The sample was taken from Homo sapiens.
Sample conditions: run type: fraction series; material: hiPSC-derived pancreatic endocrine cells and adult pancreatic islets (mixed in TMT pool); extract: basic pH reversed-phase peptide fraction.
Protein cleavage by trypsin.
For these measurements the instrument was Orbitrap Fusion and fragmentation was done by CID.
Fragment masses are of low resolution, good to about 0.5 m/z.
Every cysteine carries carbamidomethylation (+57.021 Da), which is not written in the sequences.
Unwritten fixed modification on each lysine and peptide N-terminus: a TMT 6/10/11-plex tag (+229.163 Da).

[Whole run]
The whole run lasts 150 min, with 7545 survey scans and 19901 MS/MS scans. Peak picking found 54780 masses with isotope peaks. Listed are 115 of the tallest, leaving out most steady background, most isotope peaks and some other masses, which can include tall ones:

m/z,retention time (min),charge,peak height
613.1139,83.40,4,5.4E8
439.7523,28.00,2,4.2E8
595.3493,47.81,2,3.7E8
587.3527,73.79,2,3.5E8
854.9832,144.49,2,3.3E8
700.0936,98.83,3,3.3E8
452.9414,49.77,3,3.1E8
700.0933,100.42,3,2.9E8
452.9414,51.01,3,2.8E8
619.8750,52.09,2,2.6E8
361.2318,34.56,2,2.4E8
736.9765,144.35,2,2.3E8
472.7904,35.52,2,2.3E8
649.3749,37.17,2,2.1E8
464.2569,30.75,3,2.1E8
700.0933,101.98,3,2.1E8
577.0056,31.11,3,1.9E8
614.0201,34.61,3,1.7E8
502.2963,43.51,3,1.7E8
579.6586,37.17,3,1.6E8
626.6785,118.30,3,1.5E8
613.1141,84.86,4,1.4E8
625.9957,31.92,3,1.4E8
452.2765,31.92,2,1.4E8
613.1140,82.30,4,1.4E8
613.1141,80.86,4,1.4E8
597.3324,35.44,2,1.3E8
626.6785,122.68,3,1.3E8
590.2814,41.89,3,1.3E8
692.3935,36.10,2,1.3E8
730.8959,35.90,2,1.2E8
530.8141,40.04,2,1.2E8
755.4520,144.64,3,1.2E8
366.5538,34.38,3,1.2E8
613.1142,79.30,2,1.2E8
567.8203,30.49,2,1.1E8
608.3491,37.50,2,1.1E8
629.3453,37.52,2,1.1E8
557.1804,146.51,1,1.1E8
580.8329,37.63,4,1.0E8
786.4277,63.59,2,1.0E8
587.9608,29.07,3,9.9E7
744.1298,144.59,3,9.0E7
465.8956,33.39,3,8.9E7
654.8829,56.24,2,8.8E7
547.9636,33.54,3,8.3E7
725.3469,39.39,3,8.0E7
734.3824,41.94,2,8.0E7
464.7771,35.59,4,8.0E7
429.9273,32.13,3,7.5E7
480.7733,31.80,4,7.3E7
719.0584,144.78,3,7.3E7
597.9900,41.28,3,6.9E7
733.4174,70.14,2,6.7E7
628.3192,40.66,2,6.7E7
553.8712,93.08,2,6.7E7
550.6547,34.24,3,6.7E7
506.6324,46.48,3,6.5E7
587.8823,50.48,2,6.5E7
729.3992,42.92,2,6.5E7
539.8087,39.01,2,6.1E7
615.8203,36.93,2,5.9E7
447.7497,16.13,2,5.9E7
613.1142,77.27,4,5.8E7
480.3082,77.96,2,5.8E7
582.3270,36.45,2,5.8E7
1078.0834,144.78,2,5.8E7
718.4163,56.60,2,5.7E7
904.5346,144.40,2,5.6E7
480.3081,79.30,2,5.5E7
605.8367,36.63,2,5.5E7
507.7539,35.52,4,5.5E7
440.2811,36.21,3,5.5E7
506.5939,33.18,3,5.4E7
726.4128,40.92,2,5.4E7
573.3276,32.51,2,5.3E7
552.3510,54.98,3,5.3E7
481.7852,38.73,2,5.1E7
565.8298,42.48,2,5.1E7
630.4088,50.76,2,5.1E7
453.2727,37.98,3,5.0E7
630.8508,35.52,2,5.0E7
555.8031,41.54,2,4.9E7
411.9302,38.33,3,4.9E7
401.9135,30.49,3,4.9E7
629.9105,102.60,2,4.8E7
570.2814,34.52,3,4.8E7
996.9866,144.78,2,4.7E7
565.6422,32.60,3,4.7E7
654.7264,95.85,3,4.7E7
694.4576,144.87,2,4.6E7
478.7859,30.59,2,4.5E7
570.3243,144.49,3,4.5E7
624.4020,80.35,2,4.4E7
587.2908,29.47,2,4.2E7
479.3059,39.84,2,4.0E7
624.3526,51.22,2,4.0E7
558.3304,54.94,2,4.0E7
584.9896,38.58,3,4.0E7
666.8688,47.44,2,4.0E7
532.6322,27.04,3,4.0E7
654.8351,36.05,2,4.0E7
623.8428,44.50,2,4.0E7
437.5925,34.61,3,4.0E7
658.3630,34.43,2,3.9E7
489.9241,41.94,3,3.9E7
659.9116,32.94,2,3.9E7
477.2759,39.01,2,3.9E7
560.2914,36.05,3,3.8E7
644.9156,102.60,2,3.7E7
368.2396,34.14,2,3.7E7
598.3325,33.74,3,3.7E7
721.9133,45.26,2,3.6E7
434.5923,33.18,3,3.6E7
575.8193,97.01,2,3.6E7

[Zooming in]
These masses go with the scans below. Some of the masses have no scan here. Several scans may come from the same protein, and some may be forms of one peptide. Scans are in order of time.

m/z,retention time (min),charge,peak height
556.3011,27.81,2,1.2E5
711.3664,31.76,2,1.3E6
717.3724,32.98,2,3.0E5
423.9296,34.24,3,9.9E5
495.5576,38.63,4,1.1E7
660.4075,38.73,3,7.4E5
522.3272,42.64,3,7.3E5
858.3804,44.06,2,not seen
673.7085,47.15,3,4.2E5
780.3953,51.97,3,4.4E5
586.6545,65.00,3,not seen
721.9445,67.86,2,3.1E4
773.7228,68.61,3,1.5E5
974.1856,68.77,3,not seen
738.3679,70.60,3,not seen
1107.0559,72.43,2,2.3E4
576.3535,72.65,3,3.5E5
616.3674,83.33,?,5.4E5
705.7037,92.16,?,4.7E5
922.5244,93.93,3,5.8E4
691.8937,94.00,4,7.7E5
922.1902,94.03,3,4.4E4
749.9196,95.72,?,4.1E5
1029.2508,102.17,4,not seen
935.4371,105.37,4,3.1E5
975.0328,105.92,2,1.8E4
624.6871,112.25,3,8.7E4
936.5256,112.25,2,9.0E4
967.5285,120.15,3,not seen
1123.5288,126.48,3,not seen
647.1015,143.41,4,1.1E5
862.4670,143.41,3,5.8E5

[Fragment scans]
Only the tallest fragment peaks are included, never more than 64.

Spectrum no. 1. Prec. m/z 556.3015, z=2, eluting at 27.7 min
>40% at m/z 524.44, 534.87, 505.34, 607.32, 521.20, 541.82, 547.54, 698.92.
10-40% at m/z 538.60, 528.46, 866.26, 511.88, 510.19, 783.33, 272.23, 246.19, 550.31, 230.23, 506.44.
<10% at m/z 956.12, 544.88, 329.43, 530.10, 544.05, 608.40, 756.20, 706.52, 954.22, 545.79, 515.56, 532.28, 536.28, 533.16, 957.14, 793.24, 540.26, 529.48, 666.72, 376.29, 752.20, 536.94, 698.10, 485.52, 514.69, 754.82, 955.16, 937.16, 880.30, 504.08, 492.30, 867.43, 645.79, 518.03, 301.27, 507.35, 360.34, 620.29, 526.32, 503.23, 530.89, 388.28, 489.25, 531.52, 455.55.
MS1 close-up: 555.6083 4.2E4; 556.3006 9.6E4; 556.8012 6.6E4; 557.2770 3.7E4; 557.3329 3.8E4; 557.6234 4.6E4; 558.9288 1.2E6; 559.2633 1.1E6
Explained peaks:
- 329.43: b1+
- 388.28: y4-H2O+
- 492.30: b2+
- 505.34: y5+
- 506.44: y5+ isotope
- 547.54: p-H2O++
- 607.32: b3+
- 608.40: b3+ isotope
- 620.29: y6+
- 706.52: b4+
- 783.33: y7+
Candidates, best first:
* VYDVSSGR (near certain, 99%)
Protein: Neuferricin (CYB5D2, Q8WUJ1)

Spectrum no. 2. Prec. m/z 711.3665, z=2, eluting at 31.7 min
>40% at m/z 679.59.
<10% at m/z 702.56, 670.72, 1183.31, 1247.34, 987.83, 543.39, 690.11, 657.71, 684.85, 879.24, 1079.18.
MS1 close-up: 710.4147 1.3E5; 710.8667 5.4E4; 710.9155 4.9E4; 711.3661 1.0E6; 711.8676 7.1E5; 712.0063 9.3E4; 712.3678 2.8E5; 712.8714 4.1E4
Explained peaks:
- 1247.34: b9+
Candidates, best first:
* LAETM(+15.99)NNIDR (very likely, 90%)
Protein: Formin-binding protein 1-like (FNBP1L, Q5T0N5)

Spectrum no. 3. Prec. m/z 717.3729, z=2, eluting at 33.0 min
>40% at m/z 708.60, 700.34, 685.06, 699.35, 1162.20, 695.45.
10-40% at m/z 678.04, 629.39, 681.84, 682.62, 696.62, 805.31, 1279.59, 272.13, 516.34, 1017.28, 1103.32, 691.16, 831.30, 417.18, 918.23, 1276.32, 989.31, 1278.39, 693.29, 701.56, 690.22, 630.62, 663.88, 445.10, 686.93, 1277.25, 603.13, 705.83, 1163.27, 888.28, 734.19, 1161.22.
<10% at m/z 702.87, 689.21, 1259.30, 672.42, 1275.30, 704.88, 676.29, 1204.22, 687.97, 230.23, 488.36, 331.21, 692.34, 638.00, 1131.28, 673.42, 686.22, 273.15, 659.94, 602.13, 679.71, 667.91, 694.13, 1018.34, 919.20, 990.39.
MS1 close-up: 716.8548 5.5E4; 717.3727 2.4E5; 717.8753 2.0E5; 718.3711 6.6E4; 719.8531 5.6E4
Explained peaks:
- 331.21: b1+
- 417.18: y3+ or a2+
- 445.10: b2+
- 488.36: a3+
- 516.34: b3+
- 603.13: y5+
- 629.39: b4+
- 700.34: b5+
- 708.60: p-H2O++
- 734.19: y6+
- 805.31: y7+
- 831.30: b6+
- 888.28: b7+
- 918.23: y8+
- 919.20: y8+ isotope
- 989.31: y9+
- 990.39: y9+ isotope
- 1017.28: b8+
- 1018.34: b8+ isotope
- 1103.32: y10+
- 1131.28: b9+
Candidates, best first:
* TNALAMGENQR (near certain, 99%)
Protein: Protein Daple (CCDC88C, Q9P219)

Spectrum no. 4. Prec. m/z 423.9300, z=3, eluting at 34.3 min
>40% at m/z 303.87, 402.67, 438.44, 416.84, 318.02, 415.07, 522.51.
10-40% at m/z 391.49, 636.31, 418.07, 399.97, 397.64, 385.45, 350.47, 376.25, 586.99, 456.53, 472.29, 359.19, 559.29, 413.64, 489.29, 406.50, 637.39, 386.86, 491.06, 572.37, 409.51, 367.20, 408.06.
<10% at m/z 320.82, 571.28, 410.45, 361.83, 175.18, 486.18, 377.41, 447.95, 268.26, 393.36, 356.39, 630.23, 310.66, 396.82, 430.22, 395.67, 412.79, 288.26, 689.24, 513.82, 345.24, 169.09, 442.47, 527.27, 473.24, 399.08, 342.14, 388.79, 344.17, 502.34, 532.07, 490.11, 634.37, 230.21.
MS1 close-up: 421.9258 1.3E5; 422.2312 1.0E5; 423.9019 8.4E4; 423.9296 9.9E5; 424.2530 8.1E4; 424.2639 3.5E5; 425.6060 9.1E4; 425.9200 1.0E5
Explained peaks:
- 268.26: b3++
- 318.02: b4++
- 376.25: y1+
- 377.41: y1+ isotope
- 391.49: b5++
- 416.84: y5++
- 447.95: b6++
- 472.29: y2-NH3+
- 473.24: y2-NH3+ isotope
- 489.29: y2+
- 490.11: y2+ isotope
- 634.37: b4+
- 636.31: y3+
- 637.39: y3+ isotope
Candidates, best first:
* AHPVM(+15.99)LK (very likely, 90%)
Protein: General transcription factor IIH subunit 4 (GTF2H4, Q92759)

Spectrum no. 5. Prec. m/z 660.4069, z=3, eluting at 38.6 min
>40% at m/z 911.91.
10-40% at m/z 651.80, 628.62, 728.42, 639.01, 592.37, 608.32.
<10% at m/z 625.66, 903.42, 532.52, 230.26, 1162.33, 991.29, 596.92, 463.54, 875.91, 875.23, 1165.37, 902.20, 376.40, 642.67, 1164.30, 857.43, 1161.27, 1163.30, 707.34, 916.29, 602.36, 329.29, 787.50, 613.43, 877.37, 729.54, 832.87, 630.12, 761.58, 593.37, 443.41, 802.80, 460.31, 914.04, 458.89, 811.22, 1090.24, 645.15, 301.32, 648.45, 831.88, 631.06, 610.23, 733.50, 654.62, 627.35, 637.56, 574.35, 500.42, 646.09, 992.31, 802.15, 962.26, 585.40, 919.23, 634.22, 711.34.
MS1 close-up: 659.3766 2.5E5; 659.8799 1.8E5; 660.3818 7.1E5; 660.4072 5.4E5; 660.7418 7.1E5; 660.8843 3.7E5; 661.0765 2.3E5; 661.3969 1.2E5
Explained peaks:
- 376.40: y1+
- 532.52: y5++
- 596.92: y6++
- 787.50: b3+
Candidates, best first:
* AKEEGSWKK (very likely, 90%)
Protein: Sodium/potassium-transporting ATPase subunit beta-1 (ATP1B1, P05026)

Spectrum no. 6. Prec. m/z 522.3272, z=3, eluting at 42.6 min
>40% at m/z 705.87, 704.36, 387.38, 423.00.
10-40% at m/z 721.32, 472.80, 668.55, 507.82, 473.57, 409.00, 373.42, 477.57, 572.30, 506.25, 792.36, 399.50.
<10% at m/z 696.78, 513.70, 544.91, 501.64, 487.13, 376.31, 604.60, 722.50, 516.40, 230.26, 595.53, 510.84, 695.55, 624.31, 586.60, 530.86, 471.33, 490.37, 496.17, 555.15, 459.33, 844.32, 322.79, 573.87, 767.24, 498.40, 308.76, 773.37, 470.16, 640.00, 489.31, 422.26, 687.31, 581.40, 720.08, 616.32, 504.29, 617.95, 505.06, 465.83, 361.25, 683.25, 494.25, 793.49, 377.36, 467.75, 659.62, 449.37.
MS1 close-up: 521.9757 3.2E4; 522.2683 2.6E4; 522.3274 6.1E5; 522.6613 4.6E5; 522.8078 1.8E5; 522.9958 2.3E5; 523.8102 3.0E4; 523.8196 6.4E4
Explained peaks:
- 361.25: y4++
- 376.31: y1+
- 377.36: y1+ isotope
- 387.38: b3++
- 423.00: b4++
- 471.33: b5++
- 544.91: b6++
- 624.31: y3+
- 640.00: y7++
- 704.36: y4-NH3+
- 721.32: y4+
- 722.50: y4+ isotope
- 773.37: b3+
- 792.36: y5+
- 793.49: y5+ isotope
Candidates, best first:
* GKEAPFTK (near certain, 99%)
Protein: Carbonic anhydrase 3 (CA3, P07451)

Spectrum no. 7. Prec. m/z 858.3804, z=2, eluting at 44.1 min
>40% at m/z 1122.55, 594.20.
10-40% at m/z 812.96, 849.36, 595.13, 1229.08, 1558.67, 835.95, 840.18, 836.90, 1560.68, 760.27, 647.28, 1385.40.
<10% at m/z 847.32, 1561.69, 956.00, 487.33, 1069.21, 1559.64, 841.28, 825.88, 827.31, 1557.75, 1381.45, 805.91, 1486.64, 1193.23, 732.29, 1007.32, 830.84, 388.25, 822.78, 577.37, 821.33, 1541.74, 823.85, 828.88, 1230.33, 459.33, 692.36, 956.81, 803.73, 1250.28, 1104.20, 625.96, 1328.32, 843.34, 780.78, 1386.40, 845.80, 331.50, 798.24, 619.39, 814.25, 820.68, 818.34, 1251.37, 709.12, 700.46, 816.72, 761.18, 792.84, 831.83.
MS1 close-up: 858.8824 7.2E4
Explained peaks:
- 388.25: b2+
- 459.33: a3+
- 487.33: b3+
- 594.20: y5+
- 595.13: y5+ isotope
- 647.28: b4+
- 709.12: y6+
- 732.29: a5+
- 760.27: b5+
- 761.18: b5+ isotope
- 847.32: b6+
- 849.36: p-H2O++
- 956.00: y8+
- 956.81: y8+ isotope
- 1007.32: b7+
- 1069.21: y9+
- 1122.55: b8+
- 1193.23: b9+
- 1229.08: y10+
- 1250.28: b10+
- 1251.37: b10+ isotope
- 1328.32: y11+
- 1381.45: b11+
- 1385.40: y12+
- 1386.40: y12+ isotope
Candidates, best first:
* TGVCISCDAGMCR (near certain, 99%)
Protein: PHD finger protein 14 (PHF14, O94880)

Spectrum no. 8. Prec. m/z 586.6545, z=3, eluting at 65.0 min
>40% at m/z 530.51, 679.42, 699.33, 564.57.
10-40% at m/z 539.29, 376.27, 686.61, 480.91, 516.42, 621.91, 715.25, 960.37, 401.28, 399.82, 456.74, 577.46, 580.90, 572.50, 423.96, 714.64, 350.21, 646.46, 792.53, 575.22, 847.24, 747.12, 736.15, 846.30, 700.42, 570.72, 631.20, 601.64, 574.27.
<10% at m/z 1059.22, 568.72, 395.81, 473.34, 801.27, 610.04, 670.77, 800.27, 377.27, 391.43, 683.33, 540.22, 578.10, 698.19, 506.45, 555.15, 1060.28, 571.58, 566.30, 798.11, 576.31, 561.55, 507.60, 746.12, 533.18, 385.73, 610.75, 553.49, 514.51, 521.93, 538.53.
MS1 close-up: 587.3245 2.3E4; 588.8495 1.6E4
Explained peaks:
- 399.82: b4++
- 401.28: y3+
- 480.91: y8++
- 516.42: y4+
- 564.57: b7++
- 580.90: p-H2O+++
- 621.91: b8++
- 631.20: y5+
- 679.42: b9++
- 736.15: b10++
- 746.12: y6+
- 792.53: b11++
- 847.24: y7+
- 960.37: y8+
Candidates, best first:
* RQFHLTDDDLLR (near certain, 99%)
Protein: 1,4-alpha-glucan-branching enzyme (GBE1, Q04446)

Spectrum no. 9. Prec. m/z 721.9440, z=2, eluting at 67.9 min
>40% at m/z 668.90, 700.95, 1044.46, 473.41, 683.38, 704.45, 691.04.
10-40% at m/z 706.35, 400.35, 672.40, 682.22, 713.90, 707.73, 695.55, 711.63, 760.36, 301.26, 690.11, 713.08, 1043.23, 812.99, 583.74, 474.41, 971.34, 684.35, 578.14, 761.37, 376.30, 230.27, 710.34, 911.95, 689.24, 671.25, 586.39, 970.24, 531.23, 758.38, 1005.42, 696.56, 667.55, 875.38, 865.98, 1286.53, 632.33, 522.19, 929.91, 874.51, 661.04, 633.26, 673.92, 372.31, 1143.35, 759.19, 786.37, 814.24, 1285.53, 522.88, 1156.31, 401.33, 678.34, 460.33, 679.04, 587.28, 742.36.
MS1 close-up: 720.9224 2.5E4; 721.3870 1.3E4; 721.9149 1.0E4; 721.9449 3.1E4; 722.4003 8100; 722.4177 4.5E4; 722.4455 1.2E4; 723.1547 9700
Explained peaks:
- 376.30: y1+
- 460.33: b2+
- 473.41: y2+
- 474.41: y2+ isotope
- 531.23: b3+
- 586.39: y3+
- 587.28: y3+ isotope
- 632.33: b4+
- 683.38: y4+
- 684.35: y4+ isotope
- 713.08: p-H2O++
- 713.90: p-NH3++
- 742.36: b5-H2O+
- 760.36: b5+
Candidates, best first:
* MVATQPIPK (very likely, 90%)
Protein: N-lysine methyltransferase SETD6 (SETD6, Q8TBK2)

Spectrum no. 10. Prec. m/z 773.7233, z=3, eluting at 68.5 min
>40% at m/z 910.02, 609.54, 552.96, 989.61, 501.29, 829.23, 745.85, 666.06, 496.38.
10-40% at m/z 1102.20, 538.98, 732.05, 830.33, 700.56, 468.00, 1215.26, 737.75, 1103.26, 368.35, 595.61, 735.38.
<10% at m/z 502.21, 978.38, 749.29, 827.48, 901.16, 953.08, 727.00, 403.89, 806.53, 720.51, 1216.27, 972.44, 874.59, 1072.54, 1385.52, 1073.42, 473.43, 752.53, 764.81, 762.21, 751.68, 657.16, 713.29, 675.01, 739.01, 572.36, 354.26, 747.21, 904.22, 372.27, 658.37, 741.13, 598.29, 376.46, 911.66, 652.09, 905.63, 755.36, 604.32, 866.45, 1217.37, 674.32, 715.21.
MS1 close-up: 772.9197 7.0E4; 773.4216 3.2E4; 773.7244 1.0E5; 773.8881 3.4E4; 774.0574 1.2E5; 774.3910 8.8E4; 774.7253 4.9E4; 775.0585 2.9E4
Explained peaks:
- 354.26: b2-H2O+
- 368.35: b5++
- 372.27: b2+
- 468.00: b7++
- 496.38: b8++
- 501.29: y4+ or b3+
- 552.96: b9++
- 572.36: y5+
- 598.29: b4+
- 609.54: b10++
- 666.06: b11++
- 715.21: y6-NH3+
- 732.05: y6+
- 735.38: b5+
- 745.85: b12++
- 806.53: b6+
- 829.23: y7+
- 830.33: y7+ isotope
- 874.59: b14++
- 901.16: b15-H2O++ or y16-H2O++
- 910.02: y16++ or b15++
- 989.61: y8+
- 1102.20: y9+
- 1103.26: y9+ isotope
- 1215.26: y10+
- 1216.27: y10+ isotope
- 1385.52: y12+
Candidates, best first:
* AAEPHAQGLLLCPCAPNDR (near certain, 99%)
Protein: GDNF family receptor alpha-3 (GFRA3, O60609)

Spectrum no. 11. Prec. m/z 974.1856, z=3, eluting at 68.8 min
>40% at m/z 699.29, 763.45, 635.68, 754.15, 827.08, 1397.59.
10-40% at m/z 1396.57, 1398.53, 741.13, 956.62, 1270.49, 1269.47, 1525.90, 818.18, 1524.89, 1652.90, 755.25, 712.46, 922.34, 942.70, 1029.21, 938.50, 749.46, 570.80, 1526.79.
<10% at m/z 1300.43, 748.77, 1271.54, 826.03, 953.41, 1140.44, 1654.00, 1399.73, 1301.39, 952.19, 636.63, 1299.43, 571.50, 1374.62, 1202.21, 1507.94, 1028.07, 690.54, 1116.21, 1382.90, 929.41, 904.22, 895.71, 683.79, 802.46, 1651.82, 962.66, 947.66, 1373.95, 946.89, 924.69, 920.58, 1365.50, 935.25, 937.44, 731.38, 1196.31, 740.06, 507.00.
Explained peaks:
- 570.80: b7++
- 635.68: b8++
- 683.79: b9++
- 699.29: y13++
- 712.46: b10++
- 731.38: y6+
- 749.46: y14++
- 818.18: y7+
- 938.50: b15-NH3++ or b15-H2O++
- 1140.44: b7+
- 1269.47: b8+
- 1299.43: y12+
- 1396.57: y13+
- 1524.89: b11+
- 1651.82: y16+
Candidates, best first:
* KAPAGQEEPGTPPSSPLSAEQLDR (near certain, 99%)
Protein: Uracil-DNA glycosylase (UNG, P13051)

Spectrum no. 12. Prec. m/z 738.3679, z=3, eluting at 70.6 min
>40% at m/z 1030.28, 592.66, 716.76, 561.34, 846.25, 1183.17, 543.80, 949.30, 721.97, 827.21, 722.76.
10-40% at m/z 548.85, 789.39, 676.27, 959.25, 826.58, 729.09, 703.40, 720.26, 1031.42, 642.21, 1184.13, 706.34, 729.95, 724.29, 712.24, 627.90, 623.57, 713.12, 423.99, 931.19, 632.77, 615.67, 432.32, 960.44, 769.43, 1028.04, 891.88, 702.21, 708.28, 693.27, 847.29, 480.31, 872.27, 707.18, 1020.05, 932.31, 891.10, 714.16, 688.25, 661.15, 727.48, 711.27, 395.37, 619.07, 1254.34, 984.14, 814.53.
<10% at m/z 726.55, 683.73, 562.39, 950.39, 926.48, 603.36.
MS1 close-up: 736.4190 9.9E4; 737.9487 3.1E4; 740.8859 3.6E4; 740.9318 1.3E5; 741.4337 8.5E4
Explained peaks:
- 432.32: y4+
- 543.80: y9++
- 561.34: y5+
- 562.39: y5+ isotope
- 592.66: y10++
- 627.90: y11++
- 632.77: b11++
- 642.21: b5+
- 676.27: y6+
- 769.43: b13++
- 789.39: y7+ or b6+
- 827.21: b14++
- 846.25: b7+
- 847.29: b7+ isotope
- 891.88: y17++ or b15++
- 949.30: y8+
- 950.39: y8+ isotope
- 959.25: b8+
- 960.44: b8+ isotope
- 1020.05: b18++
- 1030.28: b9+
- 1031.42: b9+ isotope
- 1254.34: y11+
Candidates, best first:
* SNPGGFGIAPHCLDEGTVR (near certain, 99%)
Protein: Centromere protein V (CENPV, Q7Z7K6)

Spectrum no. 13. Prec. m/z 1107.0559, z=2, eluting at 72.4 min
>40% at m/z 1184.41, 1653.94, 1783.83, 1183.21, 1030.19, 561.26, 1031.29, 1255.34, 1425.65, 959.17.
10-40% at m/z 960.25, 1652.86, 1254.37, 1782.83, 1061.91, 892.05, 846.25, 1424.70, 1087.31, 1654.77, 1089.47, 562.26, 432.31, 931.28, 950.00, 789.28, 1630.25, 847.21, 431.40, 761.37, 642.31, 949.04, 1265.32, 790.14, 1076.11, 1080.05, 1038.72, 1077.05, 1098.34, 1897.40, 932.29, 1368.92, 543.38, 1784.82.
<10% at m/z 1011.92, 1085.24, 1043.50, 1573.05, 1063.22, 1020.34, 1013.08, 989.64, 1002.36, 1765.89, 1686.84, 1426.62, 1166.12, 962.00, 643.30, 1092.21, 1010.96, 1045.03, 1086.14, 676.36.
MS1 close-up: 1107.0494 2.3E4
Same neutral mass as scan 12, in a different charge state, but 2 min later. The peaks in common include that scan's b5+, b7+, y4+, y5+, y6+ and y11+.
Explained peaks:
- 431.40: b2+
- 432.31: y4+
- 561.26: y5+
- 562.26: y5+ isotope
- 642.31: b5+
- 676.36: y6+
- 761.37: a6+
- 789.28: b6+ or y7+
- 846.25: b7+
- 847.21: b7+ isotope
- 892.05: y17++
- 949.04: y18++
- 1010.96: b18-H2O++
- 1098.34: p-H2O++
- 1183.21: y10+
- 1254.37: y11+
- 1424.70: y13+ or b12+
- 1652.86: b14+
- 1765.89: y17-NH3+
- 1782.83: y17+
Candidates, best first:
* SNPGGFGIAPHCLDEGTVR (near certain, 99%)
Protein: Centromere protein V (CENPV, Q7Z7K6)

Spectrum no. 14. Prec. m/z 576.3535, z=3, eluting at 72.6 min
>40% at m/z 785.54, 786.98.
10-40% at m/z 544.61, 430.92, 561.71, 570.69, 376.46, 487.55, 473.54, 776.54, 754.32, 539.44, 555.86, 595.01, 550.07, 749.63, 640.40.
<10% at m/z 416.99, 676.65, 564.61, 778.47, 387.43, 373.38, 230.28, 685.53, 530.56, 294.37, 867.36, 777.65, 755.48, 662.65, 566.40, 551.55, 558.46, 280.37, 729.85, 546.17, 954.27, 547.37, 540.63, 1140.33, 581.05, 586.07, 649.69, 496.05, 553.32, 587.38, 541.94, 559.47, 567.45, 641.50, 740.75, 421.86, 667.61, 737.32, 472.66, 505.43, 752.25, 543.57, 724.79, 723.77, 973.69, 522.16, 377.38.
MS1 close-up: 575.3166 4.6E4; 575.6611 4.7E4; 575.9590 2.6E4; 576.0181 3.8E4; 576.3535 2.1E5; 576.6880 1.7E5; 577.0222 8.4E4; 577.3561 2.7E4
Explained peaks:
- 294.37: b1++
- 376.46: y1+
- 377.38: y1+ isotope
- 387.43: b2++
- 430.92: b3++
- 487.55: b4++
- 539.44: y2+
- 540.63: y2+ isotope
- 544.61: b5++
- 587.38: b1+
- 595.01: b6++
- 640.40: y3+
- 641.50: y3+ isotope
- 676.65: b7++
- 754.32: y4+
- 973.69: b4+
Candidates, best first:
* KWSLNTYK (near certain, 99%)
Protein: Arfaptin-1 (ARFIP1, P53367)

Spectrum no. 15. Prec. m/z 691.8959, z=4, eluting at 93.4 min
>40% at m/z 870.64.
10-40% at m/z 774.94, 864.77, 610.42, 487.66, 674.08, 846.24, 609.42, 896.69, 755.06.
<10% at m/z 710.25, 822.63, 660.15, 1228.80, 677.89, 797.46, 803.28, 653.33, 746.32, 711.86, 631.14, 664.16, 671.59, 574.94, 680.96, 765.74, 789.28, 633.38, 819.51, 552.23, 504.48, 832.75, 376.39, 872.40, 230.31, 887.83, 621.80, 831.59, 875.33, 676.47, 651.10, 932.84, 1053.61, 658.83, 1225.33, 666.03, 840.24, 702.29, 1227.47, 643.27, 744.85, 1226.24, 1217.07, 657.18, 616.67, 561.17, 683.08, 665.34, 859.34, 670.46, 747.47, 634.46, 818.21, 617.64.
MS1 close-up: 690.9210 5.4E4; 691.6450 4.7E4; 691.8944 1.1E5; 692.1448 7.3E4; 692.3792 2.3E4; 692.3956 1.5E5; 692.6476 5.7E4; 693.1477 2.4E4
Explained peaks:
- 376.39: y1+
- 487.66: b5++
- 504.48: y2+
- 609.42: b7++
- 633.38: y3+
- 634.46: y3+ isotope
- 674.08: b8++
- 710.25: y7++
- 746.32: y4+
- 747.47: y4+ isotope
- 774.94: y8++
- 875.33: y5+
- 896.69: y10++
Candidates, best first:
* AVTKDEDEWKELEQK (near certain, 99%)
Protein: Protein CDV3 homolog (CDV3, Q9UKY7)

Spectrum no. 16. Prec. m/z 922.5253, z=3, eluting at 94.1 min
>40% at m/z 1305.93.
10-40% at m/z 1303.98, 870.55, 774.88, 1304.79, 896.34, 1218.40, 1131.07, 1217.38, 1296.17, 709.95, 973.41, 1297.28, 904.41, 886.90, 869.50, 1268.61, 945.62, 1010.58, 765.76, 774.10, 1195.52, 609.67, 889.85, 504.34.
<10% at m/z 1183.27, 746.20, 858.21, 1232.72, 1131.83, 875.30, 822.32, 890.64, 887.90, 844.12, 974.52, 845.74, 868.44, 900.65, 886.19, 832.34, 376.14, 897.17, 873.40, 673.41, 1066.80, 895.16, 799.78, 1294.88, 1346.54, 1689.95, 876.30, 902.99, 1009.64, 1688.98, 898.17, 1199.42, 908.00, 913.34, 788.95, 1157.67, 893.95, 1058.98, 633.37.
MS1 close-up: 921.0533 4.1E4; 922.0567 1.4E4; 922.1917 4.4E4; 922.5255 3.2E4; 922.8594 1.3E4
Explained peaks:
- 376.14: y1+
- 504.34: y2+
- 609.67: b7++
- 633.37: y3+
- 709.95: y7++
- 746.20: y4+
- 765.76: y8-NH3++ or y8-H2O++
- 774.88: y8++
- 858.21: b4+ or y5-NH3+
- 875.30: y5+
- 876.30: y5+ isotope
- 896.34: y10++
- 945.62: b10++
- 973.41: b5+
- 974.52: b5+ isotope
- 1131.07: b13++
- 1183.27: y13++
- 1195.52: b14++
- 1199.42: b7-H2O+
- 1217.38: b7+
- 1232.72: y6+ or y14++
- 1346.54: b8+
Candidates, best first:
* AVTKDEDEWKELEQK with an M+1 precursor (near certain, 99%)
Protein: Protein CDV3 homolog (CDV3, Q9UKY7)

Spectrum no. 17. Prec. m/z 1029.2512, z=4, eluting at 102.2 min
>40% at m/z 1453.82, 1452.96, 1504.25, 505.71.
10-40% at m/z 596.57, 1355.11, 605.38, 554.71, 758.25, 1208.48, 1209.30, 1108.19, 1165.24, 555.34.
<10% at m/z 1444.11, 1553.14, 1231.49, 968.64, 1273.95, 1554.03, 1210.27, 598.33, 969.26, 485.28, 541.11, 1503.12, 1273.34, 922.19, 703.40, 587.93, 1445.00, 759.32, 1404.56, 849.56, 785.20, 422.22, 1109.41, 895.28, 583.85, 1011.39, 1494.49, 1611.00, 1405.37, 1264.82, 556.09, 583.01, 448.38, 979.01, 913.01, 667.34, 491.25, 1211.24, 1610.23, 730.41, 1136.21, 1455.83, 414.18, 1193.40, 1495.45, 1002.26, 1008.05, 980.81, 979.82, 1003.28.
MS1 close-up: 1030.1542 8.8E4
Explained peaks:
- 414.18: b2+
- 422.22: y3+
- 448.38: b6++
- 485.28: b3+
- 505.71: b7++
- 554.71: b8++
- 598.33: b4+
- 605.38: b9++
- 703.40: b11++
- 758.25: b5+
- 759.32: b5+ isotope
- 895.28: b6+
- 968.64: y23+++
- 1108.19: y17++
- 1136.21: b19++
- 1165.24: y18++
- 1208.48: y19++
- 1231.49: b29+++
- 1444.11: y23-NH3++ or y23-H2O++
- 1452.96: y23++
- 1503.12: y24++
- 1553.14: y25++
Candidates, best first:
* AIALCHNVTPVYESNGVTDQAEAEKQYEDSCR with an M+1 precursor (likely, 65%)
* AIALCHNVTPVYESN(+0.98)GVTDQAEAEKQYEDSCR (long shot, 25%)
The extra dalton could be deamidation or an isotope peak.
Protein: Probable phospholipid-transporting ATPase IIA (ATP9A, O75110)

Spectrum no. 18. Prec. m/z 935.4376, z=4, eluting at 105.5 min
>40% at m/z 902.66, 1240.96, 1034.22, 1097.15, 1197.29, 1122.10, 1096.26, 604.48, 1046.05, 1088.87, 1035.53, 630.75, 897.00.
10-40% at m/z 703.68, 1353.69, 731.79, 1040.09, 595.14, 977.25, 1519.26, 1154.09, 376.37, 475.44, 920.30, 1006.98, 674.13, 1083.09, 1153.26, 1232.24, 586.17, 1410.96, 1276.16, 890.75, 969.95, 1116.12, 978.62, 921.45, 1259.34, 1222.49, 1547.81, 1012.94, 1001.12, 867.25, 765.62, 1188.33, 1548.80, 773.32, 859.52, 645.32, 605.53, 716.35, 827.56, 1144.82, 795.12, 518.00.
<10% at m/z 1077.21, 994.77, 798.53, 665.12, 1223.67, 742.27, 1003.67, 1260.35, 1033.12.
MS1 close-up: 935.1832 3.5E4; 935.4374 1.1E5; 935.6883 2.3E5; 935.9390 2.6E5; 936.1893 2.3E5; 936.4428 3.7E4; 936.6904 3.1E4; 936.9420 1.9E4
Explained peaks:
- 376.37: y1+
- 475.44: y2+
- 604.48: y3+
- 605.53: y3+ isotope
- 645.32: b3+
- 703.68: y4+
- 716.35: b4+
- 731.79: y18+++
- 742.27: y12++
- 773.32: b5+
- 798.53: y20+++
- 827.56: y21+++
- 867.25: y14++
- 1144.82: y19-H2O++
- 1197.29: y20++
- 1240.96: y21++
- 1276.16: y22++
- 1410.96: b26++
- 1547.81: b14+ or y29++
Candidates, best first:
* NWDAGFGGPGASSNPCSDSYHGPSANSEVEVK (near certain, 99%)
Protein: Carboxypeptidase A2 (CPA2, P48052)

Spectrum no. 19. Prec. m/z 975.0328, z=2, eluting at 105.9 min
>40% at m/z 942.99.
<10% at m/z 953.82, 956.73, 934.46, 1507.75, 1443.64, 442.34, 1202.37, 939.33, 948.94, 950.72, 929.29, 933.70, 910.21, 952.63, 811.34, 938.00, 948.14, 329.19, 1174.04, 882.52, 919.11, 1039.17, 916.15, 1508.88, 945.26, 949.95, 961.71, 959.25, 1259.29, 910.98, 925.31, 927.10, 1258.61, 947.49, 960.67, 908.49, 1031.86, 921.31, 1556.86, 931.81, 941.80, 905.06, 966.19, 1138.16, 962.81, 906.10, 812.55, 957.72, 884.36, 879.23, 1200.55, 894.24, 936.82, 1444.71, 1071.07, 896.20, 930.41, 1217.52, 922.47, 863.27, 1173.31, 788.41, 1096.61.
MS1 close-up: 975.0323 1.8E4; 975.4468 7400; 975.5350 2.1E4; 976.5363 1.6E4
Explained peaks:
- 329.19: b1+
- 442.34: b2+
- 811.34: b6+
- 882.52: a7+
- 1507.75: y11+
- 1508.88: y11+ isotope
Candidates, best first:
* VLPSNAVWM(+15.99)ENSK (very likely, 90%)
Protein: Acyl-coenzyme A thioesterase 9, mitochondrial (ACOT9, Q9Y305)

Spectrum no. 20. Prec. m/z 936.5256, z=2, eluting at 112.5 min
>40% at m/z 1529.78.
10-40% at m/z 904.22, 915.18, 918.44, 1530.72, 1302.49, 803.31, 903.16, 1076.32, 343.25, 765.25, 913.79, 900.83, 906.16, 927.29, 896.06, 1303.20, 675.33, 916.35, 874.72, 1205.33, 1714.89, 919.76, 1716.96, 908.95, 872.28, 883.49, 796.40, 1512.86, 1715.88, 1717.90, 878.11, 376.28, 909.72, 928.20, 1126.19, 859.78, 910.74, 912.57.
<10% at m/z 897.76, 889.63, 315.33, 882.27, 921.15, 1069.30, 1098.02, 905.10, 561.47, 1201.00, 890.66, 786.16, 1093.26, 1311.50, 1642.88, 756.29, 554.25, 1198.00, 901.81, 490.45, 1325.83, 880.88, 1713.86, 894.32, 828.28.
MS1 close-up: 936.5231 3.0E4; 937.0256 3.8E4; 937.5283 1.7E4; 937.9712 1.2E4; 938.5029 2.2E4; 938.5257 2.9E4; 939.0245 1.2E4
Explained peaks:
- 343.25: b1+
- 376.28: y1+
- 490.45: y2+
- 554.25: b3+
- 561.47: y3+
- 675.33: y4+
- 765.25: y11++
- 796.40: b5+
- 803.31: y5+
- 927.29: p-H2O++
- 1069.30: b7+
- 1076.32: y7+
- 1205.33: y8+
- 1311.50: b9+
- 1529.78: y11+
- 1530.72: y11+ isotope
Candidates, best first:
* LPNLECIQNANK (near certain, 99%)
Protein: E3 ubiquitin-protein ligase UBR5 (UBR5, O95071)

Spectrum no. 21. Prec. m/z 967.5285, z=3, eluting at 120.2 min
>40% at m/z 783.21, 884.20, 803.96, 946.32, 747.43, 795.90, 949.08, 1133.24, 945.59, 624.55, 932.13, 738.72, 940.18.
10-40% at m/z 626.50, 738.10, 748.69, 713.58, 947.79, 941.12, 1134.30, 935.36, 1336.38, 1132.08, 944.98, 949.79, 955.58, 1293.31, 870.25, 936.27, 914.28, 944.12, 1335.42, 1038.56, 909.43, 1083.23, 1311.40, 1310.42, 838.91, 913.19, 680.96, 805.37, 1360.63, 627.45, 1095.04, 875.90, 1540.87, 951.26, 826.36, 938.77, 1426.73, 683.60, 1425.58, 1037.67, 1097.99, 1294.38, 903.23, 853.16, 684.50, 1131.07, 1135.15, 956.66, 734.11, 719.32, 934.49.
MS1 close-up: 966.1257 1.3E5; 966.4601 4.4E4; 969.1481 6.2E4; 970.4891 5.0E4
Explained peaks:
- 624.55: b7++
- 626.50: y3+
- 627.45: y3+ isotope
- 680.96: b8++
- 713.58: y4+
- 738.72: b9++
- 795.90: b10++
- 853.16: b11++
- 1095.04: b15++
- 1540.87: y11+
Candidates, best first:
* SKELTTEIDN(+0.98)NIEQISSYK (likely, 75%)
* SKELTTEIDNN(+0.98)IEQISSYK (long shot, 15%)
The site of the modification is ambiguous.
Protein: Keratin, type I cytoskeletal 10 (KRT10, P13645) (or a close relative), a common contaminant

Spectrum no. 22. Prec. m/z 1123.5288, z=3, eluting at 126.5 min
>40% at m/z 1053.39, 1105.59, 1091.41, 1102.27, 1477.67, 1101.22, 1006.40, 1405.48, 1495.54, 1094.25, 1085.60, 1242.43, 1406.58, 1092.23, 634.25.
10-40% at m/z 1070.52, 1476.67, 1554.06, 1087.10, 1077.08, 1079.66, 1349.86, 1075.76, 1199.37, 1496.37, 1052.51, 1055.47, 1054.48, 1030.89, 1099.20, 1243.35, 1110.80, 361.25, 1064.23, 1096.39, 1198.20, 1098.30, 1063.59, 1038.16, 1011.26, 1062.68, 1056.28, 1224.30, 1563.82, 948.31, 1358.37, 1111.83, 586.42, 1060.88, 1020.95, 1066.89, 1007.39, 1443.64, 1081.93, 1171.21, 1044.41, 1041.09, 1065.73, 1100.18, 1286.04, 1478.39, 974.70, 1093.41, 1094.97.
Explained peaks:
- 361.25: y3+
- 586.42: b9++
- 634.25: y6+
- 948.31: y9+
- 1006.40: b17++
- 1063.59: y20++
- 1085.60: b19++
- 1099.20: y21++
- 1242.43: b10+
- 1243.35: b10+ isotope
- 1405.48: b11+
- 1406.58: b11+ isotope
- 1443.64: y14+
- 1476.67: b12+
- 1554.06: b28++
- 1563.82: b13+
Candidates, best first:
* INLDGN(+0.98)GQEAYASSCNSGTSYNSISSVVSR with an M+1 precursor (likely, 70%)
* IN(+0.98)LDGNGQEAYASSCNSGTSYNSISSVVSR with an M+1 precursor (long shot, 15%)
Protein: Death-associated protein kinase 1 (DAPK1, P53355)

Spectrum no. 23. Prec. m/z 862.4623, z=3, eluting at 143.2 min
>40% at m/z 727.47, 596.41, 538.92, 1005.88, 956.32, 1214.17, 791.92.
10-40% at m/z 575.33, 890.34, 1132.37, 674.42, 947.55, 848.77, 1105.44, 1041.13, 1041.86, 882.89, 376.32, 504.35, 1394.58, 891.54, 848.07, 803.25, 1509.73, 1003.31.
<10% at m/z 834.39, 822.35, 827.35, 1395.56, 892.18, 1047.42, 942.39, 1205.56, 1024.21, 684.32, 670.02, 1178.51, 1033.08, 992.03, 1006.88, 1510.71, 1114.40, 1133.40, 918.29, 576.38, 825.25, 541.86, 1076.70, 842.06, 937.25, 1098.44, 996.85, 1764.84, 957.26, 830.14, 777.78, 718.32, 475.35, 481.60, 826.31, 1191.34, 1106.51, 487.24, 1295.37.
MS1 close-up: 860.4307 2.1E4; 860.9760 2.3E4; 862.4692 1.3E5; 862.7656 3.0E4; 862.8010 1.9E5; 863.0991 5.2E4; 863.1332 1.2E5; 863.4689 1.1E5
Explained peaks:
- 376.32: y1+
- 487.24: y2-NH3+
- 504.35: y2+
- 538.92: b5++
- 575.33: y3+
- 576.38: y3+ isotope
- 596.41: b6++
- 670.02: b7++
- 674.42: y4+
- 718.32: b8-H2O++
- 727.47: b8++
- 791.92: b9++
- 803.25: y5+
- 848.77: b10++
- 882.89: b11-H2O++
- 890.34: y6+
- 891.54: y6+ isotope
- 892.18: b11++
- 947.55: b12-H2O++
- 956.32: b12++
- 1003.31: y7+
- 1005.88: b13++
- 1041.86: b14++
- 1076.70: b5+
- 1098.44: y15++
- 1105.44: b15++
- 1132.37: y8+
- 1133.40: y8+ isotope
- 1394.58: y10+
- 1395.56: y10+ isotope
- 1509.73: y11+
- 1510.71: y11+ isotope
- 1764.84: b11-H2O+
Candidates, best first:
* CTKLDDFDELSEVAQK (near certain, 99%)
Protein: Carboxypeptidase A2 (CPA2, P48052)

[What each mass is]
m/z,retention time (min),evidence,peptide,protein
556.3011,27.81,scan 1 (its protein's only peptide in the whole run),VYDVSSGR,CYB5D2 (rests on one peptide)
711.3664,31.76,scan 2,LAETM(+15.99)NNIDR,FNBP1L
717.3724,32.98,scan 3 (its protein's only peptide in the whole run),TNALAMGENQR,CCDC88C (rests on one peptide)
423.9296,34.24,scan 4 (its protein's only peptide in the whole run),AHPVM(+15.99)LK,GTF2H4 (rests on one peptide)
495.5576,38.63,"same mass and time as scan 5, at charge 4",AKEEGSWKK,ATP1B1
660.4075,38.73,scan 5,AKEEGSWKK,ATP1B1
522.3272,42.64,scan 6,GKEAPFTK,CA3
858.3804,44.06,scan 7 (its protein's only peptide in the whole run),TGVCISCDAGMCR,PHF14 (rests on one peptide)
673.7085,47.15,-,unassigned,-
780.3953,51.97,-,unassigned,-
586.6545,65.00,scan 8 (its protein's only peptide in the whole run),RQFHLTDDDLLR,GBE1 (rests on one peptide)
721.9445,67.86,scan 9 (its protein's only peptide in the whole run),MVATQPIPK,SETD6 (rests on one peptide)
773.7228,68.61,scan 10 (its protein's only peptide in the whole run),AAEPHAQGLLLCPCAPNDR,GFRA3 (rests on one peptide)
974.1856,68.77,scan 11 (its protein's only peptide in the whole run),KAPAGQEEPGTPPSSPLSAEQLDR,UNG (rests on one peptide)
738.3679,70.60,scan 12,SNPGGFGIAPHCLDEGTVR,CENPV
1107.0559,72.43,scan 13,SNPGGFGIAPHCLDEGTVR,CENPV
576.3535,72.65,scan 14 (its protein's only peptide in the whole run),KWSLNTYK,ARFIP1 (rests on one peptide)
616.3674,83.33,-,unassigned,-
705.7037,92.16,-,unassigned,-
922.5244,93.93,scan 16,AVTKDEDEWKELEQK with an M+1 precursor,CDV3
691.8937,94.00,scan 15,AVTKDEDEWKELEQK,CDV3
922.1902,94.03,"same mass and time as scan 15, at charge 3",AVTKDEDEWKELEQK,CDV3
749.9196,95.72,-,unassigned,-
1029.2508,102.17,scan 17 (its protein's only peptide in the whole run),AIALCHNVTPVYESNGVTDQAEAEKQYEDSCR with an M+1 precursor (uncertain),ATP9A (rests on one peptide)
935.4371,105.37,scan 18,NWDAGFGGPGASSNPCSDSYHGPSANSEVEVK,CPA2
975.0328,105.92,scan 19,VLPSNAVWM(+15.99)ENSK,ACOT9
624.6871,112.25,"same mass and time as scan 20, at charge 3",LPNLECIQNANK,UBR5
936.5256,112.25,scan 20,LPNLECIQNANK,UBR5
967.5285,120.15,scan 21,SKELTTEIDN(+0.98)NIEQISSYK (site uncertain),"KRT10 (or a close relative), a contaminant"
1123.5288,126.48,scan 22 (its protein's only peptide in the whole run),INLDGN(+0.98)GQEAYASSCNSGTSYNSISSVVSR with an M+1 precursor (uncertain),DAPK1 (rests on one peptide)
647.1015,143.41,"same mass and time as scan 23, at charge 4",CTKLDDFDELSEVAQK,CPA2
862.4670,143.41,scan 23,CTKLDDFDELSEVAQK,CPA2

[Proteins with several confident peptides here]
- Scans 18 and 23: 2 peptides of Carboxypeptidase A2 (CPA2, P48052). These scans cover residues 256-287 and 320-335 of its 419 residues.